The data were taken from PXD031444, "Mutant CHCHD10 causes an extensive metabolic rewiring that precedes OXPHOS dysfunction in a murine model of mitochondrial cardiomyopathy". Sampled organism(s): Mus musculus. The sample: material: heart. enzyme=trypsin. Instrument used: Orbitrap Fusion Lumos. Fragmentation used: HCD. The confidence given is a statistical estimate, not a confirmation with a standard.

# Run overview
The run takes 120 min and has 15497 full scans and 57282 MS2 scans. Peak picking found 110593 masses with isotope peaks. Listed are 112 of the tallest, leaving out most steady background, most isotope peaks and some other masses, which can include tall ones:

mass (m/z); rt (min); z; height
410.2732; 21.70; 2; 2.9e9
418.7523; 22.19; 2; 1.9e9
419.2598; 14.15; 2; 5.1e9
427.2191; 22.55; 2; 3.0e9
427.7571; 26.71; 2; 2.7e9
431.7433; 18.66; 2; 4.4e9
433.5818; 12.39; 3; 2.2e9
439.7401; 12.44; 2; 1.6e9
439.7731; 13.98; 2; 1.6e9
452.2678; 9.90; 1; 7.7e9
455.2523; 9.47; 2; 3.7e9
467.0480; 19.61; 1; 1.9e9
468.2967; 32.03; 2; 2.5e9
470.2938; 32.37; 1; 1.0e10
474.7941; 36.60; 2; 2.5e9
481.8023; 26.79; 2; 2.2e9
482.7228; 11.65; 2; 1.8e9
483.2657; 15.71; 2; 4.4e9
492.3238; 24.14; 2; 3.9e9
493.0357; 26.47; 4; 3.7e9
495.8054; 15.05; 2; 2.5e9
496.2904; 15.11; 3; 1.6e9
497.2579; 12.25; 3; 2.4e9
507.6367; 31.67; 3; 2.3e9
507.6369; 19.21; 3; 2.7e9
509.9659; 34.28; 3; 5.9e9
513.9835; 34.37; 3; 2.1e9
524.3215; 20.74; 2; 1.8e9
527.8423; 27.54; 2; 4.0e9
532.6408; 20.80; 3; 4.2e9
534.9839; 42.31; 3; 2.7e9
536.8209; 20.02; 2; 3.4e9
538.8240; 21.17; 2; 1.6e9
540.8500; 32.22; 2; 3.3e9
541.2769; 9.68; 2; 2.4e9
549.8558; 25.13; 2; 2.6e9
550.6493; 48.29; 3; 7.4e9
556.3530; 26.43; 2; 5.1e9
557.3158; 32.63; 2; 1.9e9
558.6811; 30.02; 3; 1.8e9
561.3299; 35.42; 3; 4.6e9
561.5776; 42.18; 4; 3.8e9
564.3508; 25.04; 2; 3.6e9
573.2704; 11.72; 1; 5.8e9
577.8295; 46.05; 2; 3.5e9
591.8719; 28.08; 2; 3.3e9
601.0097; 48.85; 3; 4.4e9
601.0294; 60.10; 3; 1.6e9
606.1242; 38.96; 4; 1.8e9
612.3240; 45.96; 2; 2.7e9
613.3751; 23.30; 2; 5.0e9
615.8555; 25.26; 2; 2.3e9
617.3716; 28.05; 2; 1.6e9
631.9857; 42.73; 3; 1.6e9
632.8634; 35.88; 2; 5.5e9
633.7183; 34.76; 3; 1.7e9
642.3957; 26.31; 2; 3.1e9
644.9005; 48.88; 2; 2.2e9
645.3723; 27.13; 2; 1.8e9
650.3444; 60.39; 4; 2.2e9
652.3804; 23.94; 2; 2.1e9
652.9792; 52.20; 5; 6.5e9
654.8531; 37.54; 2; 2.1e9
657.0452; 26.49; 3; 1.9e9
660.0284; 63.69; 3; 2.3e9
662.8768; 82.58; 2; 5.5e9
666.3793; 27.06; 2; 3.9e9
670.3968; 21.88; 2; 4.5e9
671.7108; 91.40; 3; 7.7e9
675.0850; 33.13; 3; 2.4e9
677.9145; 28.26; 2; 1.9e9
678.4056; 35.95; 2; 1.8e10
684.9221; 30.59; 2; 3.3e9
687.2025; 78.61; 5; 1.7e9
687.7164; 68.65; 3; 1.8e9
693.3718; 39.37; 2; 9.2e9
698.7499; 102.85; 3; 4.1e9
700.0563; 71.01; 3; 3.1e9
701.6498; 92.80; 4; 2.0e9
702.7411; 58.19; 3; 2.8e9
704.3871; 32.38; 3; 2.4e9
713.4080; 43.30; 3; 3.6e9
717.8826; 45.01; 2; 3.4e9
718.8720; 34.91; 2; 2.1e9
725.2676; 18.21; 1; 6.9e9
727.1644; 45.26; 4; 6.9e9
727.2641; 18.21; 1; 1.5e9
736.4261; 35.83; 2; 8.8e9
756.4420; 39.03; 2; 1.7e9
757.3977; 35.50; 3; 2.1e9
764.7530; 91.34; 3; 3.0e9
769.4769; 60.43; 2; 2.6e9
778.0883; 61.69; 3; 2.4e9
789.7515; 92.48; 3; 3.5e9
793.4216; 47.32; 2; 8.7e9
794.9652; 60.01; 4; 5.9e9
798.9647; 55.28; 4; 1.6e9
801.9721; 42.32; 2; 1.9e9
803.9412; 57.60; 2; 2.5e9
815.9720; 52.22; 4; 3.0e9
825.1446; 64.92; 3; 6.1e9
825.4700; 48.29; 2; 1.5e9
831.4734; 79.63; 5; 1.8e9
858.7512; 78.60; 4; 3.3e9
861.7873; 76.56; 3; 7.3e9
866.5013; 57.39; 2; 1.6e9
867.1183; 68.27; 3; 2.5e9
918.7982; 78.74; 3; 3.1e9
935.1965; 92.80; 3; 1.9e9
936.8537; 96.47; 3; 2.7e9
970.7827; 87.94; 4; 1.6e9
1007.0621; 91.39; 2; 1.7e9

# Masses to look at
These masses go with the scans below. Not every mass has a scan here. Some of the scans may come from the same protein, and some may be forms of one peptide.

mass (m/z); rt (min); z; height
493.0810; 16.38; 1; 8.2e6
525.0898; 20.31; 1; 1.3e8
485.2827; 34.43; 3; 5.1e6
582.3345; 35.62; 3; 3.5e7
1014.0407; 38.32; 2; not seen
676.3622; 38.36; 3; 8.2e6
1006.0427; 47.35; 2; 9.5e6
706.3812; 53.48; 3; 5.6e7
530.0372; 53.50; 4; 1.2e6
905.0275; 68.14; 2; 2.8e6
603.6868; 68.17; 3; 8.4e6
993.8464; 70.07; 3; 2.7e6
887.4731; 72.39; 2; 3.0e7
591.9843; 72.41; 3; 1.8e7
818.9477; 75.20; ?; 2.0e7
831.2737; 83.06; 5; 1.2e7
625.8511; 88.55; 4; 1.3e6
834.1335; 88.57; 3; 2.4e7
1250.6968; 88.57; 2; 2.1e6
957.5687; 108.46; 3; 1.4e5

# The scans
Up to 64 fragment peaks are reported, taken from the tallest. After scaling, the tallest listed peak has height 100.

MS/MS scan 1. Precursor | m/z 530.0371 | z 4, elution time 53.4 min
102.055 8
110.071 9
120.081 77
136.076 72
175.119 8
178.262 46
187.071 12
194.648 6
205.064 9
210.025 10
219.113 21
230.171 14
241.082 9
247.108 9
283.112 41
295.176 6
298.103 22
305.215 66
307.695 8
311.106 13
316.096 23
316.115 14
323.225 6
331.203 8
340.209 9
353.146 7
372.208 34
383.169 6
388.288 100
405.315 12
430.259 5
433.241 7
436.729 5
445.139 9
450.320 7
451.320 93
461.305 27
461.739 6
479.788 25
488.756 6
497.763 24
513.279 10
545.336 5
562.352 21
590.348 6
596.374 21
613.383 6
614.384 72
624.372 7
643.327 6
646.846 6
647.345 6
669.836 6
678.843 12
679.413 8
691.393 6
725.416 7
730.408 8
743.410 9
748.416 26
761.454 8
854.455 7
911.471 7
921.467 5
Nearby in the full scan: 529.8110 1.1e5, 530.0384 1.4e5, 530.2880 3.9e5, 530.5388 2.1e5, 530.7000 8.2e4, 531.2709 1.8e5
Assigned peaks: 451.32 -> y_1 +K[TMTpro], 614.38 -> y_2 +Y, 307.70 -> y_2^2, 761.45 -> y_3 +F, 311.11 -> b_2 +M[Oxidation]Y, 743.41 -> b_3 +K[TMTpro], 372.21 -> b_3^2, 436.73 -> b_4^2 +E, 643.33 -> b_8^2, 678.84 -> b_9^2 +A, 596.37 -> y_2-H2O, 247.11 -> b_2-CH4SO, 679.41 -> b_3-CH4SO, 669.84 -> b_9-H2O^2, 283.11 -> a_2, 298.10 -> internal EEG-H2O, 316.12 -> internal EEG, 691.39 -> internal K[TMTpro]EE, 725.42 -> internal YK[TMTpro]E, 748.42 -> internal K[TMTpro]EEG, 854.46 -> internal YK[TMTpro]EE, 102.06 -> E immonium, 120.08 -> F immonium, 136.08 -> Y immonium, 305.22 -> tag ion
Top hit: M[Oxidation]YK[TMTpro]EEGLNAFYK[TMTpro]
Probability: 99%
From: Solute carrier family 25 member 3 (Slc25a3, Q8VEM8)

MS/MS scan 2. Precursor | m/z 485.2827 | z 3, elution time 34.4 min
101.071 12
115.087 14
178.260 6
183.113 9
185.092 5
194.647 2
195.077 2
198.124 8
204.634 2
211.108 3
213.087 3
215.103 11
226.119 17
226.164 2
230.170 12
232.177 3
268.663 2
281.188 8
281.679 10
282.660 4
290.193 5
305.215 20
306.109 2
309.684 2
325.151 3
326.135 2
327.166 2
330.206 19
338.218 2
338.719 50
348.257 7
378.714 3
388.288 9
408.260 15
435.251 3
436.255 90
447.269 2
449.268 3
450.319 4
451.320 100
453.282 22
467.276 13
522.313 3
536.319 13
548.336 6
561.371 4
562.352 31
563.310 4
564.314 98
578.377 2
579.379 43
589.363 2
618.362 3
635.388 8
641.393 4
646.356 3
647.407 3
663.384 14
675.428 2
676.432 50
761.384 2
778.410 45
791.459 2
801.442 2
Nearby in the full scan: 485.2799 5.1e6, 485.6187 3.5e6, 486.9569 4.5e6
Assigned peaks: 451.32 -> y_1 +K[TMTpro], 226.16 -> y_1^2, 579.38 -> y_2 +Q, 290.19 -> y_2^2, 676.43 -> y_3 +P, 338.72 -> y_3^2, 791.46 -> y_4 +D, 436.26 -> b_1 +[TMTpro]-M, 564.31 -> b_2 +Q, 663.38 -> b_3 +V, 778.41 -> b_4 +D, 561.37 -> y_2-H2O, 562.35 -> y_2-NH3, 281.68 -> y_2-NH3^2, 330.21 -> y_3-NH3^2, 646.36 -> b_3-NH3, 761.38 -> b_4-NH3, 408.26 -> a_1, 536.32 -> a_2, 635.39 -> a_3, 185.09 -> internal DP-CO, 198.12 -> internal PQ-CO, 213.09 -> internal DP, 215.10 -> internal VD, 226.12 -> internal PQ, 101.07 -> Q immonium, 305.22 -> tag ion
Top hit: [TMTpro]-MQVDPQK[TMTpro]
Probability: 99%
From: Solute carrier family 25 member 3 (Slc25a3, Q8VEM8)

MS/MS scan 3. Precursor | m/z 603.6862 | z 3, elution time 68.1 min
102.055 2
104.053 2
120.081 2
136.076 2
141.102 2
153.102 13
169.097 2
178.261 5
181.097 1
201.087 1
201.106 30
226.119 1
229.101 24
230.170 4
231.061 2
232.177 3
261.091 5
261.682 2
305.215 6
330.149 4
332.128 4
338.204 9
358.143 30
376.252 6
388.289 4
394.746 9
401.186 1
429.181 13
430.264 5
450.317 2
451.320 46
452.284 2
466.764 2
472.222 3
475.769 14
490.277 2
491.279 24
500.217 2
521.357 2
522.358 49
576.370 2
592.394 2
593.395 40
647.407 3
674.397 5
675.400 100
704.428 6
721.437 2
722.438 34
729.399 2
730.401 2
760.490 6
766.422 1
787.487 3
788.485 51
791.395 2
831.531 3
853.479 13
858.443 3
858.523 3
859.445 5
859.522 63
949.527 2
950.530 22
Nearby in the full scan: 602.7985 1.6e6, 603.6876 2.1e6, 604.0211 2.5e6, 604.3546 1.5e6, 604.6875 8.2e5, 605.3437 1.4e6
Assigned peaks: 451.32 -> y_1 +K[TMTpro], 522.36 -> y_2 +A, 261.68 -> y_2^2, 593.40 -> y_3 +A, 722.44 -> y_4 +E, 853.48 -> y_5 +M, 950.53 -> y_6 +P, 475.77 -> y_6^2, 376.25 -> b_1 +[TMTpro]-A, 491.28 -> b_2 +D, 675.40 -> b_4 +IA, 788.49 -> b_5 +L, 859.52 -> b_6 +A, 704.43 -> y_4-H2O, 466.76 -> y_6-H2O^2, 576.37 -> a_3, 647.41 -> a_4, 760.49 -> a_5, 831.53 -> a_6, 141.10 -> internal AP-CO, 169.10 -> internal AP, 201.09 -> internal EA, 201.11 -> internal PM-CO, 229.10 -> internal PM, 261.09 -> internal ME, 332.13 -> internal MEA, 358.14 -> internal PME, 429.18 -> internal APME, 500.22 -> internal PMEAA, 102.06 -> E immonium, 104.05 -> M immonium, 305.22 -> tag ion
Top hit: [TMTpro]-ADIALAPMEAAK[TMTpro]
Probability: 99%
From: Solute carrier family 25 member 3 (Slc25a3, Q8VEM8)

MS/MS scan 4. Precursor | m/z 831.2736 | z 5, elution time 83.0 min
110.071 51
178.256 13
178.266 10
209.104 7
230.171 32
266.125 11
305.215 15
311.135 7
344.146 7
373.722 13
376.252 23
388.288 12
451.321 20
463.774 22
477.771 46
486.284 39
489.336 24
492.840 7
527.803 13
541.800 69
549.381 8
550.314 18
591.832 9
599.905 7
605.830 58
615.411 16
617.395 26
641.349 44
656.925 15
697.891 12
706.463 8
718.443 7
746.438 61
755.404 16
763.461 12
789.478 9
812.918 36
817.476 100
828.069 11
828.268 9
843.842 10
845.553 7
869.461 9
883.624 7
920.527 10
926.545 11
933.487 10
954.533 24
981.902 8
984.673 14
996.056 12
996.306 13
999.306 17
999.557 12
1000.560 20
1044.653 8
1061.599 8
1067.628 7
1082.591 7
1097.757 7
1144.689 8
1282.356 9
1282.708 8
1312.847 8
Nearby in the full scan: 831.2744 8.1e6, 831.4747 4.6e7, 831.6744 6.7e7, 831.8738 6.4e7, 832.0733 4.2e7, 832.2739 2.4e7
Assigned peaks: none made
Top hit: no peptide assigned

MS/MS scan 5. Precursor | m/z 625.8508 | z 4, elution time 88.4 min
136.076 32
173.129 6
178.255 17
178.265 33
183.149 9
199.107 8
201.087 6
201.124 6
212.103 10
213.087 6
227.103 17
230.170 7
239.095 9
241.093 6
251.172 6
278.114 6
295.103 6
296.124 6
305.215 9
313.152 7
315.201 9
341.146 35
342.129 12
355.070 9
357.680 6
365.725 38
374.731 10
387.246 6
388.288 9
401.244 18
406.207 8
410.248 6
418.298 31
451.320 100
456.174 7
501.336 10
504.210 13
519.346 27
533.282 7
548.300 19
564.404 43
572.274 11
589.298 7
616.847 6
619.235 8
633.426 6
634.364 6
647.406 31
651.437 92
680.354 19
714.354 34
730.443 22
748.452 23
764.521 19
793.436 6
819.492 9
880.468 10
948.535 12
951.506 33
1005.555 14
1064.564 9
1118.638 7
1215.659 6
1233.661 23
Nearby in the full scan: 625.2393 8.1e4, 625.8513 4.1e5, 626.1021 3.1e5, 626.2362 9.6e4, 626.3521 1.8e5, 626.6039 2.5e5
Assigned peaks: 451.32 -> y_1 +K[TMTpro], 564.40 -> y_2 +I, 651.44 -> y_3 +S, 764.52 -> y_4 +L, 634.36 -> y_8^2, 418.30 -> b_1 +[TMTpro]-I, 519.35 -> b_2 +T, 647.41 -> b_3 +Q, 748.45 -> b_4 +T, 819.49 -> b_5 +A, 948.54 -> b_6 +E, 1005.56 -> b_7 +G, 1118.64 -> b_8 +L, 1233.66 -> b_9 +D, 633.43 -> y_3-H2O, 501.34 -> b_2-H2O, 730.44 -> b_4-H2O, 1215.66 -> b_9-H2O, 173.13 -> internal LS-CO, 199.11 -> internal PE-CO, 201.09 -> internal AE, 201.12 -> internal LS, 213.09 -> internal DP, 227.10 -> internal PE, 278.11 -> internal NY, 341.15 -> internal PEN, 342.13 -> internal DPE, 456.17 -> internal DPEN, 504.21 -> internal PENY, 136.08 -> Y immonium, 305.22 -> tag ion
Top hit: [TMTpro]-ITQTAEGLDPENYLSIK[TMTpro]
Probability: 99%
From: Nidogen-2 (Nid2, O88322)

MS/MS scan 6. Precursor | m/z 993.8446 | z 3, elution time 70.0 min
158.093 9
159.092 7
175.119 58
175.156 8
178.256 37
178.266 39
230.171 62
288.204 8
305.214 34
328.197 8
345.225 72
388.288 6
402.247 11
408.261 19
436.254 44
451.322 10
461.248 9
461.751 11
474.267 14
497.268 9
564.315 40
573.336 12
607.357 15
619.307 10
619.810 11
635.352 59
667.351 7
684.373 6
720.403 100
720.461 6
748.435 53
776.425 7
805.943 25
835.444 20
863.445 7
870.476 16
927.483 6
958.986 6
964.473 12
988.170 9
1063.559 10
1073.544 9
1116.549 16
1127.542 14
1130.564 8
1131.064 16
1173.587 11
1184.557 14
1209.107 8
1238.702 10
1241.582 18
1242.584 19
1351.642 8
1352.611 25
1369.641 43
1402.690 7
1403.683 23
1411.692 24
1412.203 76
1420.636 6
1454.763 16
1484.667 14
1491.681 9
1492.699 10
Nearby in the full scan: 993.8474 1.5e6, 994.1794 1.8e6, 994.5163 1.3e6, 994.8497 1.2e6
Assigned peaks: 175.12 -> y_1 +R, 288.20 -> y_2 +L, 345.23 -> y_3 +G, 474.27 -> y_4 +E, 573.34 -> y_5 +V, 720.40 -> y_6 +F, 964.47 -> y_8 +ED, 1127.54 -> y_9 +Y, 1184.56 -> y_10 +G, 1241.58 -> y_11 +G, 1369.64 -> y_12 +Q, 1484.67 -> y_13 +D, 958.99 -> y_14^2 +K[TMTpro], 1116.55 -> y_17^2 +SNN, 436.25 -> b_1 +[TMTpro]-M, 564.32 -> b_2 +Q, 635.35 -> b_3 +A, 748.44 -> b_4 +I, 1063.56 -> b_7 +SNN, 805.94 -> b_9^2 +K[TMTpro]D, 1130.56 -> b_15^2, 158.09 -> y_1-NH3, 328.20 -> y_3-NH3, 1352.61 -> y_12-NH3, 408.26 -> a_1, 607.36 -> a_3, 988.17 -> precursor-NH3^3, 776.43 -> internal NNK[TMTpro]D, 305.21 -> tag ion, 1131.06 -> b_15^2 isotope, 1242.58 -> y_11 isotope
Top hit: [TMTpro]-MQAISNNK[TMTpro]DQGGYEDFVEGLR
Probability: 99%
From: Myosin light chain 1/3, skeletal muscle isoform (Myl1, P05977)

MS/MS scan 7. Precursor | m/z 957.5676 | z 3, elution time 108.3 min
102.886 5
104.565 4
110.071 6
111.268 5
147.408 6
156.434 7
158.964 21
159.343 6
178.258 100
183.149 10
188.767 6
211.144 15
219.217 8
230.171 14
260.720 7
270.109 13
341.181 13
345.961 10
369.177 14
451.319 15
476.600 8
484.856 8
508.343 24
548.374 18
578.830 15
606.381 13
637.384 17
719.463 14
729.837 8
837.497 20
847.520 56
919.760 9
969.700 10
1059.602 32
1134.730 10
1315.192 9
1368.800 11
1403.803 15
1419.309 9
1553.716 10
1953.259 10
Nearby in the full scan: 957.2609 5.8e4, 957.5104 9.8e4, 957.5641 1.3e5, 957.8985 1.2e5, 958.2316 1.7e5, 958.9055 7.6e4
Assigned peaks: 451.32 -> y_1 +K[TMTpro], 508.34 -> y_2 +G, 637.38 -> y_3 +E, 837.50 -> y_5 +SL, 1403.80 -> y_11, 606.38 -> b_3 +[TMTpro]-SLT, 719.46 -> b_4 +I, 847.52 -> b_5 +Q, 1059.60 -> b_7 +PD, 1368.80 -> b_10 +PIV, 270.11 -> internal PGD, 369.18 -> internal VPGD
Top hit: [TMTpro]-SLTIQPDPIVVPGDVVVSLEGK[TMTpro]
Probability: 90%
From: Ganglioside GM2 activator (Gm2a, Q60648)

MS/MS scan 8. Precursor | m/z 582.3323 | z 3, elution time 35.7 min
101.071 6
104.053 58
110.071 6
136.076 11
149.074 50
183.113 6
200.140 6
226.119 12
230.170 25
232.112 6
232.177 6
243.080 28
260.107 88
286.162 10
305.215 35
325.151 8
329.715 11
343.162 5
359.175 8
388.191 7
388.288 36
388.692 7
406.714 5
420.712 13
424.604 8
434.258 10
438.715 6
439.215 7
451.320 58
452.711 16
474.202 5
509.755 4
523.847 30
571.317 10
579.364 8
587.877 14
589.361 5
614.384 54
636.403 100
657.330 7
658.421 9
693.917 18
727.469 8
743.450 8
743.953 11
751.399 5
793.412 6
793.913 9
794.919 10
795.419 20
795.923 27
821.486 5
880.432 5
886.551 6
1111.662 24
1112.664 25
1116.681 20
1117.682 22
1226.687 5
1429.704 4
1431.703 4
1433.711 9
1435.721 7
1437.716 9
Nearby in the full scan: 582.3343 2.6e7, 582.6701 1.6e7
Assigned peaks: 451.32 -> y_1 +K[TMTpro], 614.38 -> y_2 +Y, 523.85 -> y_3^2 +K[TMTpro], 587.88 -> y_4^2 +Q, 636.40 -> y_5^2 +P, 693.92 -> y_6^2 +D, 743.45 -> y_7^2 +V, 260.11 -> b_2 +MQ, 359.18 -> b_3 +V, 474.20 -> b_4 +D, 579.36 -> y_4-NH3^2, 243.08 -> b_2-NH3, 232.11 -> a_2, 226.12 -> internal PQ, 343.16 -> internal QVD, 658.42 -> internal PQK[TMTpro], 821.49 -> internal PQK[TMTpro]Y, 101.07 -> Q immonium, 104.05 -> M immonium, 136.08 -> Y immonium, 305.22 -> tag ion, 743.95 -> y_7^2 isotope
Top hit: MQVDPQK[TMTpro]YK[TMTpro]
Probability: 90%
From: Solute carrier family 25 member 3 (Slc25a3, Q8VEM8)

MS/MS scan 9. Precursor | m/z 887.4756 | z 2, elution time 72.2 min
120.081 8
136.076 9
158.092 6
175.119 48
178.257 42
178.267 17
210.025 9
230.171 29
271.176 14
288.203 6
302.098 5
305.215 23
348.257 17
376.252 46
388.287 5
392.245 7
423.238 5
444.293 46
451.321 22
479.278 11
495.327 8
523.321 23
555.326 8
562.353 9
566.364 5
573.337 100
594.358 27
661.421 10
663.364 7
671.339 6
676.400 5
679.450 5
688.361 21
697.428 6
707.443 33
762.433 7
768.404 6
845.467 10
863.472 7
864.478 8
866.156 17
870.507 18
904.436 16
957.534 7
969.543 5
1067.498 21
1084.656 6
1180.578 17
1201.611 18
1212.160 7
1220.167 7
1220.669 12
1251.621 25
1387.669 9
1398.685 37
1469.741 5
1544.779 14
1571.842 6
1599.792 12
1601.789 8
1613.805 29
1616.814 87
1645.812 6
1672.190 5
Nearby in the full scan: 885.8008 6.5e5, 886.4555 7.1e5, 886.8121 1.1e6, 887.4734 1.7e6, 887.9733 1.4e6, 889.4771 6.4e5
Assigned peaks: 175.12 -> y_1 +R, 288.20 -> y_2 +L, 444.29 -> y_4 +GV, 573.34 -> y_5 +E, 688.36 -> y_6 +D, 904.44 -> y_8 +SE, 1067.50 -> y_9 +Y, 1180.58 -> y_10 +L, 1251.62 -> y_11 +A, 1398.69 -> y_12 +F, 376.25 -> b_1 +[TMTpro]-A, 523.32 -> b_2 +F, 594.36 -> b_3 +A, 707.44 -> b_4 +L, 870.51 -> b_5 +Y, 957.53 -> b_6 +S, 1201.61 -> b_8 +ED, 1387.67 -> b_10 +EG, 158.09 -> y_1-NH3, 271.18 -> y_2-NH3, 555.33 -> y_5-H2O, 671.34 -> y_6-NH3, 348.26 -> a_1, 495.33 -> a_2, 566.36 -> a_3, 679.45 -> a_4, 302.10 -> internal DEG, 120.08 -> F immonium, 136.08 -> Y immonium, 305.22 -> tag ion
Top hit: [TMTpro]-AFALYSEDEGVLR
Probability: 99%
From: Nidogen-2 (Nid2, O88322)

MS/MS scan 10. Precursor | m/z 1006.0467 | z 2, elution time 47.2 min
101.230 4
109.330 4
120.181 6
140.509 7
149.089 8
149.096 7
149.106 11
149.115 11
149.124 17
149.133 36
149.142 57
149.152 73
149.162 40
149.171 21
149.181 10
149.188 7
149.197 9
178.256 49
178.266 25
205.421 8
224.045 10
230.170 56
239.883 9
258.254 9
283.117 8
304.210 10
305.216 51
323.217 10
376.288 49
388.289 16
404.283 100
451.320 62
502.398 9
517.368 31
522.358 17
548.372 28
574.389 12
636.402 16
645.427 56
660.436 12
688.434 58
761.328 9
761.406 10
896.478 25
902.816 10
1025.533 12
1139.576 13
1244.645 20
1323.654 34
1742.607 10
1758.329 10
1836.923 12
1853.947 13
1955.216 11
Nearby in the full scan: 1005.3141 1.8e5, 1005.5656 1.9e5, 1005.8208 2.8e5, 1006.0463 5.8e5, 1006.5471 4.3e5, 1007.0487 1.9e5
Assigned peaks: 451.32 -> y_1 +K[TMTpro], 522.36 -> y_2 +A, 636.40 -> y_3 +N, 896.48 -> y_5 +EM, 1025.53 -> y_6 +E, 1139.58 -> y_7 +N, 1323.65 -> y_9 +PS, 404.28 -> b_1 +[TMTpro]-V, 517.37 -> b_2 +L, 574.39 -> b_3 +G, 688.43 -> b_4 +N, 1244.65 -> b_9, 376.29 -> a_1, 660.44 -> a_4, 305.22 -> tag ion
Top hit: [TMTpro]-VLGNPSNEEMNAK[TMTpro]
Probability: 99%
From: Myosin light chain 1/3, skeletal muscle isoform (Myl1, P05977)

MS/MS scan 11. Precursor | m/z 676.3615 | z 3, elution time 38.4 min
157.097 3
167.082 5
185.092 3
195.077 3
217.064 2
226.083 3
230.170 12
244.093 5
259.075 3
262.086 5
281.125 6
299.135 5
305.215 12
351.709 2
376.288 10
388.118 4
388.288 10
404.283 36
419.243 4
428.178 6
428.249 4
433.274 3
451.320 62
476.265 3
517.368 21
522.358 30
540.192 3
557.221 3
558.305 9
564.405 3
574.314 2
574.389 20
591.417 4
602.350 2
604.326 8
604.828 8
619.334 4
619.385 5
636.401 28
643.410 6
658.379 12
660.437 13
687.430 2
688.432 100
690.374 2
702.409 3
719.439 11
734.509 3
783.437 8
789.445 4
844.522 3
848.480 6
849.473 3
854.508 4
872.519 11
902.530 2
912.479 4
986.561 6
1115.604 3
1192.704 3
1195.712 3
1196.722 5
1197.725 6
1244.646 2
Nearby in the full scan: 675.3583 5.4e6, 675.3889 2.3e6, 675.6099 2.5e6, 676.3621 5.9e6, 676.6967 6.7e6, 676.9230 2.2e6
Against scan 10, the neutral mass is about 15.98 Da heavier. Shared peaks include that scan's b_1, b_2, b_3, b_4, b_9, y_1, y_2 and y_3. Shifted by that mass: that scan's y_5 to 912.48.
Assigned peaks: 451.32 -> y_1 +K[TMTpro], 522.36 -> y_2 +A, 636.40 -> y_3 +N, 783.44 -> y_4 +M[Oxidation], 912.48 -> y_5 +E, 404.28 -> b_1 +[TMTpro]-V, 517.37 -> b_2 +L, 574.39 -> b_3 +G, 688.43 -> b_4 +N, 872.52 -> b_6 +PS, 986.56 -> b_7 +N, 1115.60 -> b_8 +E, 1244.65 -> b_9 +E, 719.44 -> y_4-CH4SO, 848.48 -> y_5-CH4SO, 854.51 -> b_6-H2O, 376.29 -> a_1, 660.44 -> a_4, 844.52 -> a_6, 157.10 -> internal PS-CO, 167.08 -> internal PS-H2O, 185.09 -> internal PS, 226.08 -> internal NE-H2O, 244.09 -> internal NE, 262.09 -> internal M[Oxidation]N, 281.13 -> internal NPS-H2O, 299.14 -> internal NPS, 428.18 -> internal PSNE, 557.22 -> internal PSNEE, 305.22 -> tag ion
Top hit: [TMTpro]-VLGNPSNEEM[Oxidation]NAK[TMTpro]
Probability: 99%
From: Myosin light chain 1/3, skeletal muscle isoform (Myl1, P05977)

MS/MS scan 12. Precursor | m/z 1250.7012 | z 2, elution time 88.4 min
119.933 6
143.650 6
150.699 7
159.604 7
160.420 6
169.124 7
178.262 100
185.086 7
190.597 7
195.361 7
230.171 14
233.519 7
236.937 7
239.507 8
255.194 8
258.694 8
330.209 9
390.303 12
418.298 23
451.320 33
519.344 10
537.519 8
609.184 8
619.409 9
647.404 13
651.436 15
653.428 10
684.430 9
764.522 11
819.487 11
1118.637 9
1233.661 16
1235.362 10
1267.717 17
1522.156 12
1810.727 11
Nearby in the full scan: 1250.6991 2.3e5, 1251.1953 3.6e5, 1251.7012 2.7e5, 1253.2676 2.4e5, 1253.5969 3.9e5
The same neutral mass as scan 5, in a different charge state and at about the same time. Shared peaks include scan 5's b_2, b_3, b_5, b_8, b_9, y_1, y_3 and y_4.
Assigned peaks: 451.32 -> y_1 +K[TMTpro], 651.44 -> y_3 +SI, 764.52 -> y_4 +L, 1267.72 -> y_8, 418.30 -> b_1 +[TMTpro]-I, 519.34 -> b_2 +T, 647.40 -> b_3 +Q, 819.49 -> b_5 +TA, 1118.64 -> b_8 +EGL, 1233.66 -> b_9 +D, 390.30 -> a_1, 619.41 -> a_3
Top hit: [TMTpro]-ITQTAEGLDPENYLSIK[TMTpro]
Probability: 99%
From: Nidogen-2 (Nid2, O88322)

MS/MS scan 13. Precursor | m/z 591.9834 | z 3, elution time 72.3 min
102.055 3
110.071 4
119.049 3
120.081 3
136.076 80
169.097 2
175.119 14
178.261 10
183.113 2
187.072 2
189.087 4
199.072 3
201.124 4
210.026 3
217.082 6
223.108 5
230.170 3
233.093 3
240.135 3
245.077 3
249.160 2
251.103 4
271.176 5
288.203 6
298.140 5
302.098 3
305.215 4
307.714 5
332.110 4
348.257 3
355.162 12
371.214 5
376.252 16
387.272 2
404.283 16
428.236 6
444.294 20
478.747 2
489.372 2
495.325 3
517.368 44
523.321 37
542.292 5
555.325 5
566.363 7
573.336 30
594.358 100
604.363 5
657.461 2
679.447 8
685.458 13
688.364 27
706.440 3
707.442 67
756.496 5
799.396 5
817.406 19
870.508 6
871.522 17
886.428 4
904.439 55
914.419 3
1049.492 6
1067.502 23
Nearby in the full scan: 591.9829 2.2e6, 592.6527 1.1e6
The same neutral mass as scan 9, in a different charge state and at about the same time. Recurring here: that scan's b_5, y_1, y_2, y_4, y_5, y_6, y_8 and y_9.
Assigned peaks: 175.12 -> y_1 +R, 288.20 -> y_2 +L, 387.27 -> y_3 +V, 444.29 -> y_4 +G, 573.34 -> y_5 +E, 688.36 -> y_6 +D, 817.41 -> y_7 +E, 904.44 -> y_8 +S, 1067.50 -> y_9 +Y, 376.25 -> b_1 +[TMTpro]-A, 523.32 -> b_2 +F, 594.36 -> b_3 +A, 707.44 -> b_4 +L, 870.51 -> b_5 +Y, 271.18 -> y_2-NH3, 555.33 -> y_5-H2O, 799.40 -> y_7-H2O, 886.43 -> y_8-H2O, 1049.49 -> y_9-H2O, 348.26 -> a_1, 495.33 -> a_2, 566.36 -> a_3, 679.45 -> a_4, 187.07 -> internal EG, 189.09 -> internal SE-CO, 199.07 -> internal SE-H2O, 217.08 -> internal SE, 223.11 -> internal YS-CO, 233.09 -> internal YS-H2O, 245.08 -> internal ED, 251.10 -> internal YS, 302.10 -> internal DEG, 332.11 -> internal SED, 102.06 -> E immonium, 120.08 -> F immonium, 136.08 -> Y immonium, 305.22 -> tag ion
Top hit: [TMTpro]-AFALYSEDEGVLR
Probability: 99%
From: Nidogen-2 (Nid2, O88322)

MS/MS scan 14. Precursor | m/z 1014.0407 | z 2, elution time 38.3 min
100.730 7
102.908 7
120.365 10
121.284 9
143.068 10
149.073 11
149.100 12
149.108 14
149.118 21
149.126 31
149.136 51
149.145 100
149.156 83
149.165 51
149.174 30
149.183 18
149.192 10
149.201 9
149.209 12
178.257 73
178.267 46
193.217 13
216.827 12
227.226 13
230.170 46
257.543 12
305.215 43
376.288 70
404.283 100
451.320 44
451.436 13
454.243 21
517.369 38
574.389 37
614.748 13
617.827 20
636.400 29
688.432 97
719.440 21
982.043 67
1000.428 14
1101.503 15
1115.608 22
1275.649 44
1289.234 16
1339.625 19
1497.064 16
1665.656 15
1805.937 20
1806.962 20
Same neutral mass as scan 11, in a different charge state and at about the same time. Shared peaks include that scan's b_1, b_2, b_3, b_4, b_8, y_1 and y_3.
Assigned peaks: 451.32 -> y_1 +K[TMTpro], 636.40 -> y_3 +NA, 404.28 -> b_1 +[TMTpro]-V, 517.37 -> b_2 +L, 574.39 -> b_3 +G, 688.43 -> b_4 +N, 1115.61 -> b_8, 719.44 -> y_4-CH4SO, 1275.65 -> y_9-CH4SO, 376.29 -> a_1, 982.04 -> precursor-CH4SO^2, 305.22 -> tag ion
Top hit: [TMTpro]-VLGNPSNEEM[Oxidation]NAK[TMTpro]
Probability: 99%
From: Myosin light chain 1/3, skeletal muscle isoform (Myl1, P05977)

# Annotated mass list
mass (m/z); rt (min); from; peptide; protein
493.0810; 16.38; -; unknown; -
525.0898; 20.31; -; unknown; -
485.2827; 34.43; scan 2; [TMTpro]-MQVDPQK[TMTpro]; Slc25a3
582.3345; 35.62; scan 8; MQVDPQK[TMTpro]YK[TMTpro]; Slc25a3
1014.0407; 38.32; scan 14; [TMTpro]-VLGNPSNEEM[Oxidation]NAK[TMTpro]; Myl1
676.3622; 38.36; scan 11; [TMTpro]-VLGNPSNEEM[Oxidation]NAK[TMTpro]; Myl1
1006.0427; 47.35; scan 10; [TMTpro]-VLGNPSNEEMNAK[TMTpro]; Myl1
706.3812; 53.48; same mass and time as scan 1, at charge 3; M[Oxidation]YK[TMTpro]EEGLNAFYK[TMTpro]; Slc25a3
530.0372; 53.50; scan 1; M[Oxidation]YK[TMTpro]EEGLNAFYK[TMTpro]; Slc25a3
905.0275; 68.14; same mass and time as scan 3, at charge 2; [TMTpro]-ADIALAPMEAAK[TMTpro]; Slc25a3
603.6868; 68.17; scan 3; [TMTpro]-ADIALAPMEAAK[TMTpro]; Slc25a3
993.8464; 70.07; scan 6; [TMTpro]-MQAISNNK[TMTpro]DQGGYEDFVEGLR; Myl1
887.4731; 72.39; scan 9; [TMTpro]-AFALYSEDEGVLR; Nid2
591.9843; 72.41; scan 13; [TMTpro]-AFALYSEDEGVLR; Nid2
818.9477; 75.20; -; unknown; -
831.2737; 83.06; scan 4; unknown; -
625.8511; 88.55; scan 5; [TMTpro]-ITQTAEGLDPENYLSIK[TMTpro]; Nid2
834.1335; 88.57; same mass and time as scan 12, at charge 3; [TMTpro]-ITQTAEGLDPENYLSIK[TMTpro]; Nid2
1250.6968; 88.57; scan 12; [TMTpro]-ITQTAEGLDPENYLSIK[TMTpro]; Nid2
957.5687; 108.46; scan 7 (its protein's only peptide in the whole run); [TMTpro]-SLTIQPDPIVVPGDVVVSLEGK[TMTpro]; Gm2a (rests on one peptide)

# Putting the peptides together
- Scans 1, 2, 3 and 8: 4 peptides of Solute carrier family 25 member 3 (Slc25a3, Q8VEM8). These scans cover residues 88-96, 171-182 and 202-213 of its 357 residues.
- Scans 5, 9, 12 and 13: 2 peptides of Nidogen-2 (Nid2, O88322). These scans cover residues 652-668 and 752-764 of its 1403 residues.
- Scans 6, 10, 11 and 14: 2 peptides of Myosin light chain 1/3, skeletal muscle isoform (Myl1, P05977). These scans cover residues 88-100 and 111-131 of its 188 residues.